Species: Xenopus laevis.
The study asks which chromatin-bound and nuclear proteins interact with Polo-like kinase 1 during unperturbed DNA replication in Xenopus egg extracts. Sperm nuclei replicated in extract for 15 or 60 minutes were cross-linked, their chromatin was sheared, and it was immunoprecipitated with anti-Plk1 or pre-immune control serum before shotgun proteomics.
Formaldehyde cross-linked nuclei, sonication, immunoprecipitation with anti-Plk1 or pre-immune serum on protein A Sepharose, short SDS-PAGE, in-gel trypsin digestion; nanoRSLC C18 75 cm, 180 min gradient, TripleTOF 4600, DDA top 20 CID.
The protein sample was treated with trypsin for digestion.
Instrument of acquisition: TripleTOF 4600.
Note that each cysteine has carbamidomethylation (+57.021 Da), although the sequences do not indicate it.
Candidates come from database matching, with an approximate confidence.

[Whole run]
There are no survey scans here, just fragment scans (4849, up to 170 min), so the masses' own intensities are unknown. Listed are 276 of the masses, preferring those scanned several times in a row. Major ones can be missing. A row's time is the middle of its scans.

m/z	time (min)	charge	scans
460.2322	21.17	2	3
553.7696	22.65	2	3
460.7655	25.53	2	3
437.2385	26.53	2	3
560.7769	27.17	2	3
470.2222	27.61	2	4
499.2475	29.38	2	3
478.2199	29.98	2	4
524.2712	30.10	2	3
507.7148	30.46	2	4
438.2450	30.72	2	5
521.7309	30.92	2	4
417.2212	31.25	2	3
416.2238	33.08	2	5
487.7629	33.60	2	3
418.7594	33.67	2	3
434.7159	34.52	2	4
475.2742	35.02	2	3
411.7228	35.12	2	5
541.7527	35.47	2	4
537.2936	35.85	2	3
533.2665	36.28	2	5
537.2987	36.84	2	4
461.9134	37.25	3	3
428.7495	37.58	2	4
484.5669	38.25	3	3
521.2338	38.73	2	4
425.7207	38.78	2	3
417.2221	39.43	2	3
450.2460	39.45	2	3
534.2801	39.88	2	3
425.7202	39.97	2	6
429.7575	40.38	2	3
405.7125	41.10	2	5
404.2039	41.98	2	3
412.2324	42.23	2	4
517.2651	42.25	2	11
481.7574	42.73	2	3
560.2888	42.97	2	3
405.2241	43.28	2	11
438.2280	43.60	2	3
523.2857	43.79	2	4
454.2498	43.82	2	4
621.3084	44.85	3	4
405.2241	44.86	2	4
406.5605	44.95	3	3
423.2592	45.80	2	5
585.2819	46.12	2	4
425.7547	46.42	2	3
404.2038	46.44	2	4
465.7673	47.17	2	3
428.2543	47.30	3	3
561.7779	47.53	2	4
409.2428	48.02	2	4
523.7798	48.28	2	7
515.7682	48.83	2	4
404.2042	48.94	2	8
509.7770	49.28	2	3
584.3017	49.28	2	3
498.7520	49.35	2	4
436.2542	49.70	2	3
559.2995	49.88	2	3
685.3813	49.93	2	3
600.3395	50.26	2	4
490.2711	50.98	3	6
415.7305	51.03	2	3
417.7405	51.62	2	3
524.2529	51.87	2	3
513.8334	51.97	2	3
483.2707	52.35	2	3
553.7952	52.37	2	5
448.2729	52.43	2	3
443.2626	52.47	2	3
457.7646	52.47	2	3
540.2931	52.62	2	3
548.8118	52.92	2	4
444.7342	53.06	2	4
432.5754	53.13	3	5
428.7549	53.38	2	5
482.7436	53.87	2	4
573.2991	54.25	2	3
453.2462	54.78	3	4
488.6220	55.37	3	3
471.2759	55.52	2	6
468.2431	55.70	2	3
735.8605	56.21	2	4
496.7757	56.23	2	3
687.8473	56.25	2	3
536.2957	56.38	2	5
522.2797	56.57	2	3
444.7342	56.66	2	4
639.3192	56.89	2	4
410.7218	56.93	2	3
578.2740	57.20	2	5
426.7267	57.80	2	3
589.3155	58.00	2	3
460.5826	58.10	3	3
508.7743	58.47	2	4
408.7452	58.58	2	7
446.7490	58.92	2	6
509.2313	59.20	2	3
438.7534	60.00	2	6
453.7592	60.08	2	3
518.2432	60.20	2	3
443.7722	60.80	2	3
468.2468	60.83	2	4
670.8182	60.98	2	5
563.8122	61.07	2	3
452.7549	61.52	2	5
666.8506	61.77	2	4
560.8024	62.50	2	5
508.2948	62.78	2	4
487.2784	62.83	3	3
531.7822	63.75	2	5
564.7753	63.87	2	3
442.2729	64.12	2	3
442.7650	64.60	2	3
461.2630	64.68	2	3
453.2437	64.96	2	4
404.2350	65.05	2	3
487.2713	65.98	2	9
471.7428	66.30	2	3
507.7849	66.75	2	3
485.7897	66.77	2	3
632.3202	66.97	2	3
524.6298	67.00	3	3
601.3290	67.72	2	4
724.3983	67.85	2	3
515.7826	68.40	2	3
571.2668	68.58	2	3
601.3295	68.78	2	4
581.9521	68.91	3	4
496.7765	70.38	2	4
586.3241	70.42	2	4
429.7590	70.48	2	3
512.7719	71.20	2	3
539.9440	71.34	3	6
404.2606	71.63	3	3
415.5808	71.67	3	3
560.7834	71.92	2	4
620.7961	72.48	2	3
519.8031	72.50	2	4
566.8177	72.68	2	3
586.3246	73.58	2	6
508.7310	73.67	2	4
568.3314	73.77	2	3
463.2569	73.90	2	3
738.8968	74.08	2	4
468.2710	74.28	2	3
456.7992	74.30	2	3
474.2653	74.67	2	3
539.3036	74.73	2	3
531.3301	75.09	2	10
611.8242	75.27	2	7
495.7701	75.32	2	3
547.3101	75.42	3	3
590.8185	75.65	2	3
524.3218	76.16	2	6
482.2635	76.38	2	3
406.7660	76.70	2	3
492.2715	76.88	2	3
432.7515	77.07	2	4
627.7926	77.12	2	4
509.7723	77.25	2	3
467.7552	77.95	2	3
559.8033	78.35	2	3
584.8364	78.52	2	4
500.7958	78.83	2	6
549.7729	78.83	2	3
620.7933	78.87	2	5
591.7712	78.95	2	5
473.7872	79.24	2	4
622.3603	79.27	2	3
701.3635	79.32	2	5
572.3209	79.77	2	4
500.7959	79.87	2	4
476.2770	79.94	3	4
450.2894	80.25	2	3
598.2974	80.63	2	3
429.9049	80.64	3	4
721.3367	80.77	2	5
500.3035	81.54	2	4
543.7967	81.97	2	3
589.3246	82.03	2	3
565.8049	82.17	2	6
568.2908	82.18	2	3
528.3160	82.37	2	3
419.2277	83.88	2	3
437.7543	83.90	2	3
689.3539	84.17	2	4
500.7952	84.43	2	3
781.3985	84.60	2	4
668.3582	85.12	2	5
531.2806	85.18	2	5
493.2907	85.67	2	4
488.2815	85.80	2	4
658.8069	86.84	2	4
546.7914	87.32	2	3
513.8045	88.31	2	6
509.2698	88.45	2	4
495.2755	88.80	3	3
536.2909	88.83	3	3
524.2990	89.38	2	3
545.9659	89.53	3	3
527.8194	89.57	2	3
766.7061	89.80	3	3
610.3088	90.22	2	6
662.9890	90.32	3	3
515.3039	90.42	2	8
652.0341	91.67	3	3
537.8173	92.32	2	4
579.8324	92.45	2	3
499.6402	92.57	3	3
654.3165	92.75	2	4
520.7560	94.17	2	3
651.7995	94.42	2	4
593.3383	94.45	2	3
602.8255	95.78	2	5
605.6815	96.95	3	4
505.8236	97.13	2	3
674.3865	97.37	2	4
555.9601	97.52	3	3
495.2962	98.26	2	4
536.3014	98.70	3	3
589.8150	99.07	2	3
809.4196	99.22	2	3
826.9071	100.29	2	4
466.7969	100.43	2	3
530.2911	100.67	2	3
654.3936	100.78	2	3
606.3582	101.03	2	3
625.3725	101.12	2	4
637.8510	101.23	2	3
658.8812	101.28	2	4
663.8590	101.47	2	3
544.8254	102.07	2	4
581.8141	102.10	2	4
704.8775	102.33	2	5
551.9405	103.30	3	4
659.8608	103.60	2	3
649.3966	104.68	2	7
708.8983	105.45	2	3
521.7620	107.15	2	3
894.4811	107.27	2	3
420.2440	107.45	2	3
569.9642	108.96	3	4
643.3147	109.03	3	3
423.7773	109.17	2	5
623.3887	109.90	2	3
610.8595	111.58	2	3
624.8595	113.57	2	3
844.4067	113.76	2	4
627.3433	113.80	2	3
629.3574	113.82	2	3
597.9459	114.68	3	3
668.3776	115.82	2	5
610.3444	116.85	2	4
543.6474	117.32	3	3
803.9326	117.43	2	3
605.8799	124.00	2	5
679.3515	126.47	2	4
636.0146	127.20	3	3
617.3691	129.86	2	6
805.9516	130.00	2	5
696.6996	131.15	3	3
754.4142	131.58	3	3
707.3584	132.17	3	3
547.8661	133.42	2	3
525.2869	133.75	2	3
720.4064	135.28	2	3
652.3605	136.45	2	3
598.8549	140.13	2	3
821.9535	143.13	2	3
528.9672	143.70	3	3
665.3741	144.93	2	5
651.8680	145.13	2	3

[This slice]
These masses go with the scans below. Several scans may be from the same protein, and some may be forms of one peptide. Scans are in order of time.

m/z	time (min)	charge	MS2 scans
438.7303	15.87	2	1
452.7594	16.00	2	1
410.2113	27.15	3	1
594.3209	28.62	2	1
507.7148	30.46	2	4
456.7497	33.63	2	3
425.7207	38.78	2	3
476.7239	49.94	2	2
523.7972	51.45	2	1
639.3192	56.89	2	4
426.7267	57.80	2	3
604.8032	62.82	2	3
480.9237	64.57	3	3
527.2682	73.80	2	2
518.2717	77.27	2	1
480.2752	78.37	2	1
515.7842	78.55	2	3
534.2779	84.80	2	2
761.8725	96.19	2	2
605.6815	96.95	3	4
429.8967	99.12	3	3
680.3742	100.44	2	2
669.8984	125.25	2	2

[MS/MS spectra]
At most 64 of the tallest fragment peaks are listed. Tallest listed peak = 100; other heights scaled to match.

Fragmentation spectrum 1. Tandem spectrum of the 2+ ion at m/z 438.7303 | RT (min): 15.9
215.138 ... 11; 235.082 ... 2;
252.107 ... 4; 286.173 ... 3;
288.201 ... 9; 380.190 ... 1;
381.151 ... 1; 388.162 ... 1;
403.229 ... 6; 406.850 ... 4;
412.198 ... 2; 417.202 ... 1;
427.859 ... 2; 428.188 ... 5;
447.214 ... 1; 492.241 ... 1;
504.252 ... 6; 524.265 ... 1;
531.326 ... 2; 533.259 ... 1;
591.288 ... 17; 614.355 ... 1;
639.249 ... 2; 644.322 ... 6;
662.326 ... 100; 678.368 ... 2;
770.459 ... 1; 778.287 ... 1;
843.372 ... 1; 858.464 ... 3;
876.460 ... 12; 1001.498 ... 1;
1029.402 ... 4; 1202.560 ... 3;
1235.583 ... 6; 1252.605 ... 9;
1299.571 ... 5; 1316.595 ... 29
Fragment ions:
y(4)	504.252
y(5) +S	591.288
y(6) +A	662.326
b(2) +TI	215.138
b(3) +A	286.173
y(6)-H2O	644.322
Ranked matches:
#1 TIASSQNR (90%)

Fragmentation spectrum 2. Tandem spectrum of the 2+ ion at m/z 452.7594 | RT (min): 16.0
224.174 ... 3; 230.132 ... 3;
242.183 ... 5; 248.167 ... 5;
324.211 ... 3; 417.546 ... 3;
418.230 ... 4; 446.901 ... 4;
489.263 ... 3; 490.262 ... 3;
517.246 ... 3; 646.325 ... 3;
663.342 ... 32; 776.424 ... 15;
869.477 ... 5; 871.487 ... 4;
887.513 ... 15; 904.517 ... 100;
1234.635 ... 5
Fragment ions:
y(5)	489.263
y(7) +SS	663.342
y(8) +I	776.424
b(2) +KI	242.183
b(2)-H2O	224.174
Ranked matches:
#1 KISSPTGSK (70%)

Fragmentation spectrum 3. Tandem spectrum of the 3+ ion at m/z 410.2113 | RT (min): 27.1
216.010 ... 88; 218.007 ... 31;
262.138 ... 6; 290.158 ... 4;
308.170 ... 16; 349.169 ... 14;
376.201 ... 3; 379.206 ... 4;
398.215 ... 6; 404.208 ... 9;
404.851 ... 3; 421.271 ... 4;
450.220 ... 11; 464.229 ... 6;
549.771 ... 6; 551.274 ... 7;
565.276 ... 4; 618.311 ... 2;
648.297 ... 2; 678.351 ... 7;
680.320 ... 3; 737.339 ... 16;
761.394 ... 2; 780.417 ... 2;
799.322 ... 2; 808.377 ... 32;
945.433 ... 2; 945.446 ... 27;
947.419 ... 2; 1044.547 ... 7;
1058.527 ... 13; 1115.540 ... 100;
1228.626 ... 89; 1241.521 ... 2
Fragment ions:
y(2) +DK	262.138
y(3) +S	349.169
y(4) +T	450.220
y(5) +T	551.274
y(6) +E	680.320
y(7) +G	737.339
y(8) +A	808.377
y(9) +H	945.433
y(10) +I	1058.527
y(11) +G	1115.540
b(7)	678.351
y(11)-NH3 2+	549.771
b(8)-H2O	761.394
prec-H2O 3+	404.208
prec	1228.626
Ranked matches:
#1 LGIHAGETTSDK (99%)

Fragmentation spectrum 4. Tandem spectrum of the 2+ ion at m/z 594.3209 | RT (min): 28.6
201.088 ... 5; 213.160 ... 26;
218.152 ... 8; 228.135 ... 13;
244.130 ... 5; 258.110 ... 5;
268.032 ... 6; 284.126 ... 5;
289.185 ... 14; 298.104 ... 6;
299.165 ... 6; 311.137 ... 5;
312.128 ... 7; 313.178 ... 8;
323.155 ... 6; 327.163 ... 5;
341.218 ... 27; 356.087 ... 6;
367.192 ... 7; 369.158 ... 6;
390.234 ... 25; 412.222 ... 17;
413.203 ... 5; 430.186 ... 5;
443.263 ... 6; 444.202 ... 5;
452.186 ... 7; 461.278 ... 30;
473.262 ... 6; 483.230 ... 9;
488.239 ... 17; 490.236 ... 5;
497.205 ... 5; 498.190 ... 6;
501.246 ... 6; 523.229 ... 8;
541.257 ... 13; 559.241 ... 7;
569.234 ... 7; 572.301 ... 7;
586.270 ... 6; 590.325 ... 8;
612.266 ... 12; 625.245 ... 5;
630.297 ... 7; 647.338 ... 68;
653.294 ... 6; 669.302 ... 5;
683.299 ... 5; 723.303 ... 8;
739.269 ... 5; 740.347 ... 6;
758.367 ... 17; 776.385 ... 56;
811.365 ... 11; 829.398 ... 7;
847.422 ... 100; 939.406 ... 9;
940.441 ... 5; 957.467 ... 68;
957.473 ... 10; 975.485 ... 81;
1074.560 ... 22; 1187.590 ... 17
Fragment ions:
y(2) +AK	218.152
y(3) +A	289.185
y(4) +T	390.234
y(5) +A	461.278
y(6) +E	590.325
y(7) +G	647.338
y(8) +E	776.385
y(9) +A	847.422
y(10) +Q	975.485
y(10) 2+	488.239
y(11) +V	1074.560
b(2) +IV	213.160
b(3) +Q	341.218
y(5)-H2O	443.263
y(6)-H2O	572.301
y(8)-H2O	758.367
y(9)-H2O	829.398
y(10)-H2O	957.467
internal AE	201.088
internal VQ	228.135
internal ATA	244.130
internal AEG	258.110
Ranked matches:
#1 IVQAEGEATAAK (99%)

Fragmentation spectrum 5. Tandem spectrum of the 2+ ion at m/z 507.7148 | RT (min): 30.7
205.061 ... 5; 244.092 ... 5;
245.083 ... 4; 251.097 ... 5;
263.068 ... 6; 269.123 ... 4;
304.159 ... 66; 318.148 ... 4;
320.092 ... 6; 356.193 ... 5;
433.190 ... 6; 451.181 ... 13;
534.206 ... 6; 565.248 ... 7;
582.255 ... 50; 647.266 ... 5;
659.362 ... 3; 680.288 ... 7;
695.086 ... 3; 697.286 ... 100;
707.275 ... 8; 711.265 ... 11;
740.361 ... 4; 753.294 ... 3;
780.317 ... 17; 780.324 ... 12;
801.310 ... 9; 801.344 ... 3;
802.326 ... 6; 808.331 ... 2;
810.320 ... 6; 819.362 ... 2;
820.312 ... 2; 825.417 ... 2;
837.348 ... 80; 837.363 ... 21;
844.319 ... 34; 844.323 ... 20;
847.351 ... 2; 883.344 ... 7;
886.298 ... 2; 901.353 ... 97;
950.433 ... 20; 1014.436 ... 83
Fragment ions:
y(2) +ER	304.159
y(4) +YD	582.255
y(5) +D	697.286
y(6) +M[Oxidation]	844.319
y(7) +G	901.353
y(7) 2+	451.181
b(3) +LGM[Oxidation]	318.148
b(6) +DYD	711.265
y(6)-CH4SO	780.317
y(7)-H2O	883.344
b(6)-CH4SO	647.266
internal GM[Oxidation]D	320.092
Ranked matches:
#1 LGM[Oxidation]DYDER (99%)

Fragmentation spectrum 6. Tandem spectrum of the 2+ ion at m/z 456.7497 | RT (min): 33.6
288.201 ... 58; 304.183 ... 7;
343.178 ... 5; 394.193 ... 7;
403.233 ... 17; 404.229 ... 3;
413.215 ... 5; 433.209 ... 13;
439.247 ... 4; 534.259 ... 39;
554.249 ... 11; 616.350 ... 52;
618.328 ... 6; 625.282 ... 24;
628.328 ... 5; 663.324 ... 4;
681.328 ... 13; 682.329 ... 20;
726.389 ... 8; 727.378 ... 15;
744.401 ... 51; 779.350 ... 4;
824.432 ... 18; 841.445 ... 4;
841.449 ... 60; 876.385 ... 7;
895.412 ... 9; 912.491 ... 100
Fragment ions:
y(2) +LR	288.201
y(3) +D	403.233
y(5) +NV	616.350
y(6) +Q	744.401
y(7) +P	841.449
b(6)	625.282
y(6)-H2O	726.389
y(6)-NH3	727.378
y(7)-NH3	824.432
prec	912.491
Ranked matches:
#1 APQNVDLR (99%)

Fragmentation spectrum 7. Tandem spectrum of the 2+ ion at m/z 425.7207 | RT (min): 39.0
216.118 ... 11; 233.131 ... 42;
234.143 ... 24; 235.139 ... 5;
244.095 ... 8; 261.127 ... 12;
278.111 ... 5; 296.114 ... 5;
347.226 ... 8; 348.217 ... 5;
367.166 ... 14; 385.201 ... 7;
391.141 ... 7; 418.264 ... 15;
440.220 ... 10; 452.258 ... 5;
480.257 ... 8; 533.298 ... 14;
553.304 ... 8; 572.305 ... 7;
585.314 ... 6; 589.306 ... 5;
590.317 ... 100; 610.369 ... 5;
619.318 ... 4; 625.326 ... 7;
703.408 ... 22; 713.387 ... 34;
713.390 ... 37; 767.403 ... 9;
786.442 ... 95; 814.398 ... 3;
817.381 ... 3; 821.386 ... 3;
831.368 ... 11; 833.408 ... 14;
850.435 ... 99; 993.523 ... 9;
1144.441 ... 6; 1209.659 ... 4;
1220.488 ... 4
Fragment ions:
y(2) +SK	234.143
y(3) +L	347.226
y(4) +A	418.264
y(5) +D	533.298
y(6) +G	590.317
y(7) +I	703.408
b(2) +M[Oxidation]I	261.127
y(6)-H2O	572.305
a(2)	233.131
prec	850.435
internal GDA	244.095
Ranked matches:
#1 M[Oxidation]IGDALSK (99%)

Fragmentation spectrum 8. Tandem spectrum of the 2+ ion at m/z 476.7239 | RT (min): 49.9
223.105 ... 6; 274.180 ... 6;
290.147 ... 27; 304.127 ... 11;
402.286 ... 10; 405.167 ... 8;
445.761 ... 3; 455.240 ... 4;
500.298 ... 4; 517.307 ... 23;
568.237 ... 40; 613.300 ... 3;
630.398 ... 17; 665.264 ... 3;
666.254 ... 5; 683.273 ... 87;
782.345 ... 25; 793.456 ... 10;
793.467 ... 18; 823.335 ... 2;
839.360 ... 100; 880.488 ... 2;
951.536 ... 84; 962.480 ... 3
Fragment ions:
y(2) +DR	290.147
y(3) +D	405.167
y(4) +Y	568.237
y(5) +D	683.273
y(6) +V	782.345
y(7) +G	839.360
y(5)-H2O	665.264
y(5)-NH3	666.254
Ranked matches:
#1 LGVDYDDR (99%)

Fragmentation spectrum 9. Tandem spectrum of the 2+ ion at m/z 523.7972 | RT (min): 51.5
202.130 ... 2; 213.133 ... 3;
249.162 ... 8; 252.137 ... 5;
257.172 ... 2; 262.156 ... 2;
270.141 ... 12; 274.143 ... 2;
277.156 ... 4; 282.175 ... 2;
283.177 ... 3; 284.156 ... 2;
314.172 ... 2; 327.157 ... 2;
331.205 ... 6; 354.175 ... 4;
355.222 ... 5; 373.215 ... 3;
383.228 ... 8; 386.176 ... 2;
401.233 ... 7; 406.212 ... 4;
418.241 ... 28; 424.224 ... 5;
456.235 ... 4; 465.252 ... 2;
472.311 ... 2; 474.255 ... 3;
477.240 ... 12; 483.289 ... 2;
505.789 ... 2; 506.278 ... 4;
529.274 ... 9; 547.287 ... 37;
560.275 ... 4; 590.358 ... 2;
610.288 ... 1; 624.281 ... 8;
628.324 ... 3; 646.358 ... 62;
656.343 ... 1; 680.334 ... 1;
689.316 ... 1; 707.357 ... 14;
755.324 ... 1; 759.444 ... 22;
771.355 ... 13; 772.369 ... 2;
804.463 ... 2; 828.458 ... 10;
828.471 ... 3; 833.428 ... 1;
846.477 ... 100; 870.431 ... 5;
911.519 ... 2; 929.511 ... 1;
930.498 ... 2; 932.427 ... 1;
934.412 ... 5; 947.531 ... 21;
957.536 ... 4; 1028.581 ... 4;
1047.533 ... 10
Fragment ions:
y(3) +GVR	331.205
y(4) +S	418.241
y(5) +E	547.287
y(5) 2+	274.143
y(6) +V	646.358
y(7) +L	759.444
y(8) +S	846.477
y(9) +T	947.531
y(9) 2+	474.255
b(4)	401.233
y(5)-H2O	529.274
y(8)-H2O	828.458
y(9)-H2O	929.511
y(9)-NH3	930.498
y(9)-H2O 2+	465.252
b(3)-H2O	270.141
b(4)-H2O	383.228
Ranked matches:
#1 VTSLVESGVR (99%)
Likely interfering peptide: IYFM[Oxidation]AGSSR, 2+, precursor 524.25. Ions: b(2) 277.156, b(3) 424.224, y(5) 477.240, y(6) 624.281, y(8) 934.412

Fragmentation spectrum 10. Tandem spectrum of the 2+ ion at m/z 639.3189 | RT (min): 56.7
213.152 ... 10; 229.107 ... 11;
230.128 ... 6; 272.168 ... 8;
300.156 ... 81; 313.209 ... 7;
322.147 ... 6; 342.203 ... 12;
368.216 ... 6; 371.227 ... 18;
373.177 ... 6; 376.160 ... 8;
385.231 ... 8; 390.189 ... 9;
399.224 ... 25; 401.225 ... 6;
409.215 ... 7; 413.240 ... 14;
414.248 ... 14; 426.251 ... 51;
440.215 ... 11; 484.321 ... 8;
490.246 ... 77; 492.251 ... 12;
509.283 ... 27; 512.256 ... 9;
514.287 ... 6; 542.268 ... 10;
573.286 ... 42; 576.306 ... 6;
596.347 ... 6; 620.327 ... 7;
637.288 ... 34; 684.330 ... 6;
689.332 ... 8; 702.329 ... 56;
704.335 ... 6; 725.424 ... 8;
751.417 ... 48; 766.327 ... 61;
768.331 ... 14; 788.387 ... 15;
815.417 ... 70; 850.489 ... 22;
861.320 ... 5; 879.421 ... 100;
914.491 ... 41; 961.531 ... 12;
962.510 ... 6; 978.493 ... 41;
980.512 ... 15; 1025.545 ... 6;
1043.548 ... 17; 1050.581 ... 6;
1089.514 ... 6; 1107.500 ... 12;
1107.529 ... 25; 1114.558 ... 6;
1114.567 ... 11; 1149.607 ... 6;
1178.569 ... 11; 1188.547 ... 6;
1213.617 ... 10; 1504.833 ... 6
Fragment ions:
y(4)	490.246
y(5) +M[Oxidation]	637.288
y(6) +E	766.327
y(7) +L	879.421
y(7) 2+	440.215
y(8) +V	978.493
y(9) +E	1107.529
y(10) +A	1178.569
b(3) +VAE	300.156
b(4) +V	399.224
b(7) +LEM[Oxidation]	788.387
y(3)-NH3	376.160
y(4)-CH4SO	426.251
y(5)-CH4SO	573.286
y(6)-CH4SO	702.329
y(7)-CH4SO	815.417
y(8)-CH4SO	914.491
y(9)-H2O	1089.514
y(10)-CH4SO	1114.567
a(3)	272.168
Ranked matches:
#1 VAEVLEM[Oxidation]PAM[Oxidation]R (99%)

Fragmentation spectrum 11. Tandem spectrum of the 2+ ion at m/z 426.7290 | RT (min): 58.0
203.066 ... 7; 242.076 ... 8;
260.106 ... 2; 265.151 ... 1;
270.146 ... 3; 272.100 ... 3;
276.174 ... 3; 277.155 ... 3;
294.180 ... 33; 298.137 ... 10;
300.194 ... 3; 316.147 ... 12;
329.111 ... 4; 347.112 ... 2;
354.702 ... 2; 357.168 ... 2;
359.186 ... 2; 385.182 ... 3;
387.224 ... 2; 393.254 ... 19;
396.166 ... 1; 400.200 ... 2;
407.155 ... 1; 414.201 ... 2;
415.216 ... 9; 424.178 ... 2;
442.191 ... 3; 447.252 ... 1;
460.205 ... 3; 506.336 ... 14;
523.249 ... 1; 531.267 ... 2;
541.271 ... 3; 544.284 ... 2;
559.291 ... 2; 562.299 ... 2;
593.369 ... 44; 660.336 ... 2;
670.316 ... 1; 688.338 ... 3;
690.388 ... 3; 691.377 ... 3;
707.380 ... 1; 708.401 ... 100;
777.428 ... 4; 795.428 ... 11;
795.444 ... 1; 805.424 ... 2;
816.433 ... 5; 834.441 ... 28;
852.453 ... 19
Fragment ions:
y(2) +FK	294.180
y(3) +V	393.254
y(4) +L	506.336
y(5) +S	593.369
y(6) +D	708.401
y(6) 2+	354.702
y(7) +S	795.428
b(5)	460.205
y(2)-H2O	276.174
y(2)-NH3	277.155
y(6)-H2O	690.388
y(6)-NH3	691.377
b(3)-H2O	242.076
b(4)-H2O	329.111
b(5)-H2O	442.191
b(7)-H2O	688.338
prec	852.453
internal SD	203.066
internal SLV	300.194
Ranked matches:
#1 GSDSLVFK (99%)

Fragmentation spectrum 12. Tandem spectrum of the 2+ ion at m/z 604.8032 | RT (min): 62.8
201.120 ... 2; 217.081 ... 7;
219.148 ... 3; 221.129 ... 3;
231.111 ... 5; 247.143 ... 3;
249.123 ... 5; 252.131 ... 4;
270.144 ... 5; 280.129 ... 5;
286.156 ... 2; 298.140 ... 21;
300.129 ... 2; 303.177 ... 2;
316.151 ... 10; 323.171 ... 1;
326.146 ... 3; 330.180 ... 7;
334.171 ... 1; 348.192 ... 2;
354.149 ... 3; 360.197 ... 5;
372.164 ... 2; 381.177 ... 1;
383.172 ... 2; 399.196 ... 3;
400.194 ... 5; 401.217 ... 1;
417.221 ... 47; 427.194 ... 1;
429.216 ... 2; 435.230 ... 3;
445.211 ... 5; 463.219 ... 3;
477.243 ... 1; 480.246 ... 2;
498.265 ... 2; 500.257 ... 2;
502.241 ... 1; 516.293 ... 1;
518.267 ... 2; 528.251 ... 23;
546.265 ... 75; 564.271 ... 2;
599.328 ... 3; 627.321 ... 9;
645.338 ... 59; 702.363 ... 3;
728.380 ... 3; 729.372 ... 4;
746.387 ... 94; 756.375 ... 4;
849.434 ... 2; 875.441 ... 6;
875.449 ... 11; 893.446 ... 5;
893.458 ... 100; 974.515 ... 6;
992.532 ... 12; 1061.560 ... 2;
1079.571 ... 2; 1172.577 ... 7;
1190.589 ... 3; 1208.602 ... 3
Fragment ions:
y(2) +QR	303.177
y(3) +G	360.197
y(4) +G	417.221
y(5) +E	546.265
y(6) +V	645.338
y(6) 2+	323.171
y(7) +T	746.387
y(8) +F	893.446
y(9) +V	992.532
b(2) +ES	217.081
b(3) +V	316.151
b(4) +F	463.219
b(5) +T	564.271
y(2)-NH3	286.156
y(4)-NH3	400.194
y(5)-H2O	528.251
y(6)-H2O	627.321
y(7)-H2O	728.380
y(8)-H2O	875.441
y(9)-H2O	974.515
b(3)-H2O	298.140
b(4)-H2O	445.211
internal VF-CO	219.148
internal FT-CO	221.129
internal FT-H2O	231.111
internal VF	247.143
internal FT	249.123
internal VFT-H2O	330.180
internal VFT	348.192
Ranked matches:
#1 ESVFTVEGGQR (99%)

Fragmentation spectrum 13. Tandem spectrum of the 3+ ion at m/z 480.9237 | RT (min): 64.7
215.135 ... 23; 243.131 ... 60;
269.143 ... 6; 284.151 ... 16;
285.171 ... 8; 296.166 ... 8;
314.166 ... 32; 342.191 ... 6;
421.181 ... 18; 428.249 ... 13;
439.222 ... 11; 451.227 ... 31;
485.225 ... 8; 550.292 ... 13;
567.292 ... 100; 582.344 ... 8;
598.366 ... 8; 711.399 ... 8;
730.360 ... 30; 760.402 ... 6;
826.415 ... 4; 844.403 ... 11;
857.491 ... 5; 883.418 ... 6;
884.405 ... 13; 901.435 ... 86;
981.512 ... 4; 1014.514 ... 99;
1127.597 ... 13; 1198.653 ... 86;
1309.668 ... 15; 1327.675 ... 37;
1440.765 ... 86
Fragment ions:
y(5)	567.292
y(5) 2+	284.151
y(6) +Y	730.360
y(7) +N	844.403
y(8) +G	901.435
y(9) +I	1014.514
y(10) +I	1127.597
y(11) +A	1198.653
y(12) +E	1327.675
b(2) +IE	243.131
b(7)	711.399
y(8)-H2O	883.418
y(8)-NH3	884.405
y(12)-H2O	1309.668
b(3)-H2O	296.166
prec	1440.765
Ranked matches:
#1 IEAIIGNYPEGHK (99%)

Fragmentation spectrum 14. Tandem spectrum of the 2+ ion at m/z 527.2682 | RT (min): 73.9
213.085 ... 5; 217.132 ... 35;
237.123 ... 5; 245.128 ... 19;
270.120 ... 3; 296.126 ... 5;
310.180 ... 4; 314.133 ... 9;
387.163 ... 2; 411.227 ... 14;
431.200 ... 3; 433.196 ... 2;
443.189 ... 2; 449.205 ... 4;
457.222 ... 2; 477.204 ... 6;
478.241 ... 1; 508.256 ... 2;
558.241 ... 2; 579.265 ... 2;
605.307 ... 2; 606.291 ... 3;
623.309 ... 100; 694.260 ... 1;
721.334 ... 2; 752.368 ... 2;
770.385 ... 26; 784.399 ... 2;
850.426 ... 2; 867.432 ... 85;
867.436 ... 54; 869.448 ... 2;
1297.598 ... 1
Fragment ions:
y(2) +YK	310.180
y(3) +T	411.227
y(5) +PD	623.309
y(6) +F	770.385
y(7) +P	867.432
y(6)-H2O	752.368
internal PDTY	477.204
Ranked matches:
#1 SVPFPDTYK (99%)

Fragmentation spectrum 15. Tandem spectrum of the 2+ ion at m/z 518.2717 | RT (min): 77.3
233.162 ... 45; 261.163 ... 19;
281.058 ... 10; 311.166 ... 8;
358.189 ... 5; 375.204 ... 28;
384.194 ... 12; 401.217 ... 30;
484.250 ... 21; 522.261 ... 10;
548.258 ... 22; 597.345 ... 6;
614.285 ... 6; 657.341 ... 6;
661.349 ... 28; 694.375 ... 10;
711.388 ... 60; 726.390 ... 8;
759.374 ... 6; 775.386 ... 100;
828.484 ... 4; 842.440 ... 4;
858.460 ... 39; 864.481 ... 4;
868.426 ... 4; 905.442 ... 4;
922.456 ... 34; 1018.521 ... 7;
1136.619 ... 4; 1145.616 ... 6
Fragment ions:
y(3) +PER	401.217
y(4) +M[Oxidation]	548.258
y(5) +L	661.349
y(6) +N	775.386
y(7) +F	922.456
b(2) +IF	261.163
b(3) +N	375.204
y(3)-NH3	384.194
y(5)-CH4SO	597.345
y(6)-CH4SO	711.388
y(7)-CH4SO	858.460
y(7)-NH3	905.442
Ranked matches:
#1 IFNLM[Oxidation]PER (99%)

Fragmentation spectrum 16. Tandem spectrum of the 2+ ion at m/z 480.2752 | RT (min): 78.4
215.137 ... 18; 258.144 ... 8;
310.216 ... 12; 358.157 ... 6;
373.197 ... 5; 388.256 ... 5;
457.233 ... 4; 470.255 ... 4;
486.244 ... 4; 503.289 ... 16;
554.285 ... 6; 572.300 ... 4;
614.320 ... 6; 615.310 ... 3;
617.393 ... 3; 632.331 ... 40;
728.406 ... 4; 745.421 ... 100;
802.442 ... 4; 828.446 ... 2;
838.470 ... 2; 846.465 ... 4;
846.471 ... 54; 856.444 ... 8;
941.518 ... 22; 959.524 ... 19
Fragment ions:
y(3) +LQK	388.256
y(4) +D	503.289
y(5) +E	632.331
y(6) +L	745.421
y(7) +T	846.465
b(2) +LT	215.137
b(5) +LED	572.300
y(2)-NH3	258.144
y(5)-H2O	614.320
y(5)-NH3	615.310
y(7)-H2O	828.446
b(3)-H2O	310.216
b(5)-H2O	554.285
Ranked matches:
#1 LTLEDLQK (99%)

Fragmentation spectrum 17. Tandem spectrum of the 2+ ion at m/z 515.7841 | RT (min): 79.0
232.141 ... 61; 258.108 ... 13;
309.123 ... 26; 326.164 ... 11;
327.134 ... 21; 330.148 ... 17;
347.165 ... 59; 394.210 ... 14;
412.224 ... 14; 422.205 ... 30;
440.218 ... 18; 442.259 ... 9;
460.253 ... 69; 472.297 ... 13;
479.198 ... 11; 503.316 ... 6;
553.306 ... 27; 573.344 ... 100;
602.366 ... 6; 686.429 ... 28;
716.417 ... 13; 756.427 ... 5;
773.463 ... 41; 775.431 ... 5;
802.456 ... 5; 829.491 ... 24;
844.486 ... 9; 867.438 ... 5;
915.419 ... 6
Fragment ions:
y(2) +GR	232.141
y(3) +D	347.165
y(4) +L	460.253
y(5) +L	573.344
y(6) +L	686.429
y(7) +S	773.463
y(8) +A	844.486
b(3) +EGA	258.108
y(7)-NH3	756.427
y(9)-H2O 2+	442.259
b(4)-H2O	327.134
b(5)-H2O	440.218
b(6)-H2O	553.306
Ranked matches:
#1 EGASLLLDGR (99%)

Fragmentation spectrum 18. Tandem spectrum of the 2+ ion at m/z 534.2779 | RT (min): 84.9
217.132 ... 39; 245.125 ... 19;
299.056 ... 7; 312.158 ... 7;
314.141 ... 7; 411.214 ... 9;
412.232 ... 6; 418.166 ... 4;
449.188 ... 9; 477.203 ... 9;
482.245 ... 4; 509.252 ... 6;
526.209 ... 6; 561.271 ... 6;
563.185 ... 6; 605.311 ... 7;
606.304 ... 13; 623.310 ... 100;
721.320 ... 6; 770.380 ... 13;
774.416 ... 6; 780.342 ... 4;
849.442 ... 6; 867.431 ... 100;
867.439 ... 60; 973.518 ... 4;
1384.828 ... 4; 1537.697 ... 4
Fragment ions:
y(5)	623.310
y(5) 2+	312.158
y(6) +F	770.380
y(7) +P	867.431
y(8)-NH3 2+	482.245
internal PFPDTY	721.320
Ranked matches:
#1 SIPFPDTYK (90%)

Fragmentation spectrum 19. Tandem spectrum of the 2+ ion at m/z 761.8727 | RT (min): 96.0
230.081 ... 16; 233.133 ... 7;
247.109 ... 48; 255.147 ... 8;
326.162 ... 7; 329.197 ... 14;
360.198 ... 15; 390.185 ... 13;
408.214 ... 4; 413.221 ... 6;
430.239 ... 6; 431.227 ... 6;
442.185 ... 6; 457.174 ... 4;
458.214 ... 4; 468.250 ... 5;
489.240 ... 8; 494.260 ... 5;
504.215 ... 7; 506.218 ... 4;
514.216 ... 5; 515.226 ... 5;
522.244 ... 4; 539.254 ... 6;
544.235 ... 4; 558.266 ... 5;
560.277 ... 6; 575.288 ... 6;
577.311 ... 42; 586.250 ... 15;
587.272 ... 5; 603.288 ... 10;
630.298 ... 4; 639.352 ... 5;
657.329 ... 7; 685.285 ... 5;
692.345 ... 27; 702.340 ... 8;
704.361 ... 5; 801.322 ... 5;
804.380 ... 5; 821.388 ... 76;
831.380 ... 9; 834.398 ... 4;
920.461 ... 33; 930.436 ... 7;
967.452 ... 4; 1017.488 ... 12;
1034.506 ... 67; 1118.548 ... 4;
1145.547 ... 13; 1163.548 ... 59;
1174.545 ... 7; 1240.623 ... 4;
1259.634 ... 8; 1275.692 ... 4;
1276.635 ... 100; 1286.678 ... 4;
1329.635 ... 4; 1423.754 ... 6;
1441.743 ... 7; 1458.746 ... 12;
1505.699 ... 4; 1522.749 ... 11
Fragment ions:
y(3) +GPR	329.197
y(4) +T	430.239
y(5) +F	577.311
y(6) +D	692.345
y(7) +E	821.388
y(8) +V	920.461
y(9) +N	1034.506
y(10) +E	1163.548
y(11) +L	1276.635
b(2) +VM[Oxidation]	247.109
b(3) +L	360.198
b(4) +E	489.240
b(5) +N	603.288
b(6) +V	702.340
b(7) +E	831.380
y(2)-NH3	255.147
y(4)-NH3	413.221
y(5)-NH3	560.277
y(9)-NH3	1017.488
y(10)-H2O	1145.547
y(11)-NH3 2+	630.298
b(5)-NH3	586.250
a(5)	575.288
internal M[Oxidation]LEN	504.215
Ranked matches:
#1 VM[Oxidation]LENVEDFTGPR (99%)

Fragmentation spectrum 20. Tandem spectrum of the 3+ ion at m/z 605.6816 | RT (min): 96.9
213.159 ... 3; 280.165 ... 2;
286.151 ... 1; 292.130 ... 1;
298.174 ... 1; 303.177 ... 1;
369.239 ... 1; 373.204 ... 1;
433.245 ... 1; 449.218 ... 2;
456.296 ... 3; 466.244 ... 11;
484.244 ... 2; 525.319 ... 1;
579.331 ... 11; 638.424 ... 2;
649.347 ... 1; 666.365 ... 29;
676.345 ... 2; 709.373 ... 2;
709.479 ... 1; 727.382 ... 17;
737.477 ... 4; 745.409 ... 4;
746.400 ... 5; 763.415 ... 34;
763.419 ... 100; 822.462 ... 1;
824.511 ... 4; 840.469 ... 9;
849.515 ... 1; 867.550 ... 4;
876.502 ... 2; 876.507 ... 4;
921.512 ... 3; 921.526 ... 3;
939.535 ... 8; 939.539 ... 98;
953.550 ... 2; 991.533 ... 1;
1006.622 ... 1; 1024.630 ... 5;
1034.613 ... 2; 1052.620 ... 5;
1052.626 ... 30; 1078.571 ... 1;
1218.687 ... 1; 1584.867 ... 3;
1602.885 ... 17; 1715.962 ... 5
Fragment ions:
y(2) +QR	303.177
y(3) +Y	466.244
y(4) +L	579.331
y(5) +S	666.365
y(6) +P	763.415
y(7) +L	876.502
y(8) +D	991.533
y(9) +S	1078.571
y(14)	1602.885
y(15) +L	1715.962
b(2) +VL	213.159
b(4) +SR	456.296
b(7) +PLA	737.477
b(7) 2+	369.239
b(8) +S	824.511
b(9) +D	939.535
b(10) +L	1052.620
y(2)-NH3	286.151
y(3)-NH3	449.218
y(5)-NH3	649.347
y(6)-H2O	745.409
y(6)-NH3	746.400
y(6)-H2O 2+	373.204
y(14)-H2O	1584.867
b(9)-H2O	921.512
b(10)-H2O	1034.613
b(12)-H2O	1218.687
a(7)	709.479
a(10)	1024.630
internal PLASD	484.244
Ranked matches:
#1 VLSRPLASDLPSLYQR (99%)

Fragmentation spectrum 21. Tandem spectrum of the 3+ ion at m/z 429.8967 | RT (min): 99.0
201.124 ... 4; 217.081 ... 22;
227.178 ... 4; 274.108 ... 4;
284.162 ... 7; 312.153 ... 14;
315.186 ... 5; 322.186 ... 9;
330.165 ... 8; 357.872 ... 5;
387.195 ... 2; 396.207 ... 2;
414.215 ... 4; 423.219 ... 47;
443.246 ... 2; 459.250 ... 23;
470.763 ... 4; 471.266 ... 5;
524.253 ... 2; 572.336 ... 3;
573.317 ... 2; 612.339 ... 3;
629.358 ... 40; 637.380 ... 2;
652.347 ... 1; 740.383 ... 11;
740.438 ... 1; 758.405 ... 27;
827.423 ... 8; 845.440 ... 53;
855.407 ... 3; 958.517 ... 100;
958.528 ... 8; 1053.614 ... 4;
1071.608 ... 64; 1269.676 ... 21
Fragment ions:
y(2) +FR	322.186
y(3) +H	459.250
y(4) +L	572.336
y(5) +G	629.358
y(5) 2+	315.186
y(6) +E	758.405
y(7) +S	845.440
y(7) 2+	423.219
y(8) +L	958.517
y(9) +I	1071.608
y(9) 3+	357.872
b(2) +DT	217.081
b(3) +I	330.165
b(4) +L	443.246
y(5)-NH3	612.339
y(6)-H2O	740.383
y(7)-H2O	827.423
y(7)-H2O 2+	414.215
y(8)-H2O 2+	470.763
b(3)-H2O	312.153
internal LS	201.124
internal IL	227.178
internal SEG	274.108
Ranked matches:
#1 DTILSEGLHFR (99%)

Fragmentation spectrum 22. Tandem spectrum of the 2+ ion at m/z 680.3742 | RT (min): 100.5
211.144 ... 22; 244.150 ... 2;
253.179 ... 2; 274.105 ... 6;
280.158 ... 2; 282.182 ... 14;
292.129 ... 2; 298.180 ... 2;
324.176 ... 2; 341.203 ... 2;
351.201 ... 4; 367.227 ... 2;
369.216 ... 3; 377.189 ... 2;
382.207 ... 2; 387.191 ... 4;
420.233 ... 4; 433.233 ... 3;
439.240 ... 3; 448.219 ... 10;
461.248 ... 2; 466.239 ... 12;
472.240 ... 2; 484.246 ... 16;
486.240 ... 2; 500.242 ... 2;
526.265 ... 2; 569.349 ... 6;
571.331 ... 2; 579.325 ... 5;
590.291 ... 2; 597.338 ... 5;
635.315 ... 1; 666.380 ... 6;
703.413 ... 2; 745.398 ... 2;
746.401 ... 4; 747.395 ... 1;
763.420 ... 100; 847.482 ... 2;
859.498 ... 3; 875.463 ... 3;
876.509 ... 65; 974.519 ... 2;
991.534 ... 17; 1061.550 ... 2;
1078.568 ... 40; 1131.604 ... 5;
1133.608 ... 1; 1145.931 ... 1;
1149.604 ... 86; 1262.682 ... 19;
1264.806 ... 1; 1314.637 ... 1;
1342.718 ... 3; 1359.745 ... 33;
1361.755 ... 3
Compared with scan 20, this peptide measures about 455.29 Da lighter. The peaks in common include scan 20's y(3), y(4), y(6), y(7), y(8) and y(9). Shifted by that mass: that scan's b(7) to 282.182 (b(3) here), b(8) to 369.216 (b(4) here), b(9) to 484.246 (b(5) here), b(10) to 597.338 (b(6) here).
Fragment ions:
y(3) +YQR	466.239
y(4) +L	579.325
y(6) +PS	763.420
y(6) 2+	382.207
y(7) +L	876.509
y(8) +D	991.534
y(9) +S	1078.568
y(10) +A	1149.604
y(11) +L	1262.682
b(2) +PL	211.144
b(3) +A	282.182
b(4) +S	369.216
b(5) +D	484.246
b(6) +L	597.338
y(6)-H2O	745.398
y(6)-NH3	746.401
y(8)-NH3	974.519
y(9)-NH3	1061.550
y(10)-H2O	1131.604
b(4)-H2O	351.201
prec	1359.745
internal ASD	274.105
internal YQ	292.129
internal LPS	298.180
internal LASD	387.191
Ranked matches:
#1 PLASDLPSLYQR (99%)

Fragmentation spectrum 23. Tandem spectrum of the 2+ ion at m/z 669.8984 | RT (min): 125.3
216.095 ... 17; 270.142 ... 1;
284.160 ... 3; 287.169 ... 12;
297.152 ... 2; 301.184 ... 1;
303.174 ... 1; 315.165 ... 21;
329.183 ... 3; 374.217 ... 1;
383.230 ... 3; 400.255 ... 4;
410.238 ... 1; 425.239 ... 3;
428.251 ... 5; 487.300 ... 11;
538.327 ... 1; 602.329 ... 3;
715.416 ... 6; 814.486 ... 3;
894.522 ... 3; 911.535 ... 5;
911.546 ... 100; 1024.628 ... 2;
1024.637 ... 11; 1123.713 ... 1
Fragment ions:
y(2) +QR	303.174
y(3) +A	374.217
y(4) +L	487.300
y(5) +D	602.329
y(6) +L	715.416
y(7) +V	814.486
y(8) +P	911.535
y(9) +I	1024.628
b(3) +SGA	216.095
b(4) +V	315.165
b(5) +I	428.251
y(8)-NH3	894.522
b(4)-H2O	297.152
b(5)-H2O	410.238
a(5)	400.255
internal PVLD	425.239
internal PVLDL	538.327
Ranked matches:
#1 SGAVIPVLDLAQR (99%)

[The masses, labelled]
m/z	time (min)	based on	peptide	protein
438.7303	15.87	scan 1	TIASSQNR	phb2.S
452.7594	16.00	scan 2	KISSPTGSK (uncertain)	phb2.S, if the peptide is right
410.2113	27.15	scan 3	LGIHAGETTSDK	ndufv2.L
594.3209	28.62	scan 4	IVQAEGEATAAK	a variant or close relative of phb2.S
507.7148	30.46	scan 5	LGM[Oxidation]DYDER	phb2.S
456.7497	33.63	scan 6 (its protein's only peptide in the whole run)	APQNVDLR	pxmp2.L (rests on one peptide)
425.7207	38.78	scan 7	M[Oxidation]IGDALSK	phb2.S
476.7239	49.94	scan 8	LGVDYDDR	a variant or close relative of phb2.S
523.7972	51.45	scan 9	VTSLVESGVR	a variant or close relative of Methylmalonate-semialdehyde/malonate-semialdehyde dehydrogenase [acylating], mitochondrial (A0A974C821)
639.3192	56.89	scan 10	VAEVLEM[Oxidation]PAM[Oxidation]R	ndufv2.L
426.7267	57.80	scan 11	GSDSLVFK	phb2.S
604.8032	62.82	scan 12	ESVFTVEGGQR	phb2.S
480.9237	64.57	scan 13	IEAIIGNYPEGHK	ndufv2.L
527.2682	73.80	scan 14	SVPFPDTYK	a variant or close relative of spcs3.L
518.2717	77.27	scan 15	IFNLM[Oxidation]PER	ptcd3
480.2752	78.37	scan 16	LTLEDLQK	ptcd3
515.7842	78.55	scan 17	EGASLLLDGR	Methylmalonate-semialdehyde/malonate-semialdehyde dehydrogenase [acylating], mitochondrial (A0A974C821)
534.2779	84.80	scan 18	SIPFPDTYK	spcs3.L
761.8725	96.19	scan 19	VM[Oxidation]LENVEDFTGPR	spcs3.L
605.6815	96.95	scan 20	VLSRPLASDLPSLYQR	phb2.S
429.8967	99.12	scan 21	DTILSEGLHFR	phb2.S
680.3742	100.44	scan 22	PLASDLPSLYQR	phb2.S
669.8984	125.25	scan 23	SGAVIPVLDLAQR	ndufv2.L

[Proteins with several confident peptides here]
- Scans 1, 4, 5, 7, 8, 11, 12, 20, 21 and 22: 10 peptides of Prohibitin (phb2.S, Q6DEB3) or of its close relatives. Scan 2 may belong here too.
- Scans 3, 10, 13 and 23: 4 peptides of NADH dehydrogenase [ubiquinone] flavoprotein 2, mitochondrial (ndufv2.L, A0A1L8FYH9). These scans cover residues 57-82, 95-105 and 150-161 of its 243 residues.
- Scans 9 and 17: 2 peptides of Methylmalonate-semialdehyde/malonate-semialdehyde dehydrogenase [acylating], mitochondrial (XELAEV_18039438mg, A0A974C821) or of its close relatives.
- Scans 14, 18 and 19: 3 peptides of Signal peptidase complex subunit 3 (spcs3.L, Q6IP12) or of its close relatives.
- Scans 15 and 16: 2 peptides of Small ribosomal subunit protein mS39 (ptcd3, Q32N55). These scans cover residues 232-239 and 645-652 of its 669 residues.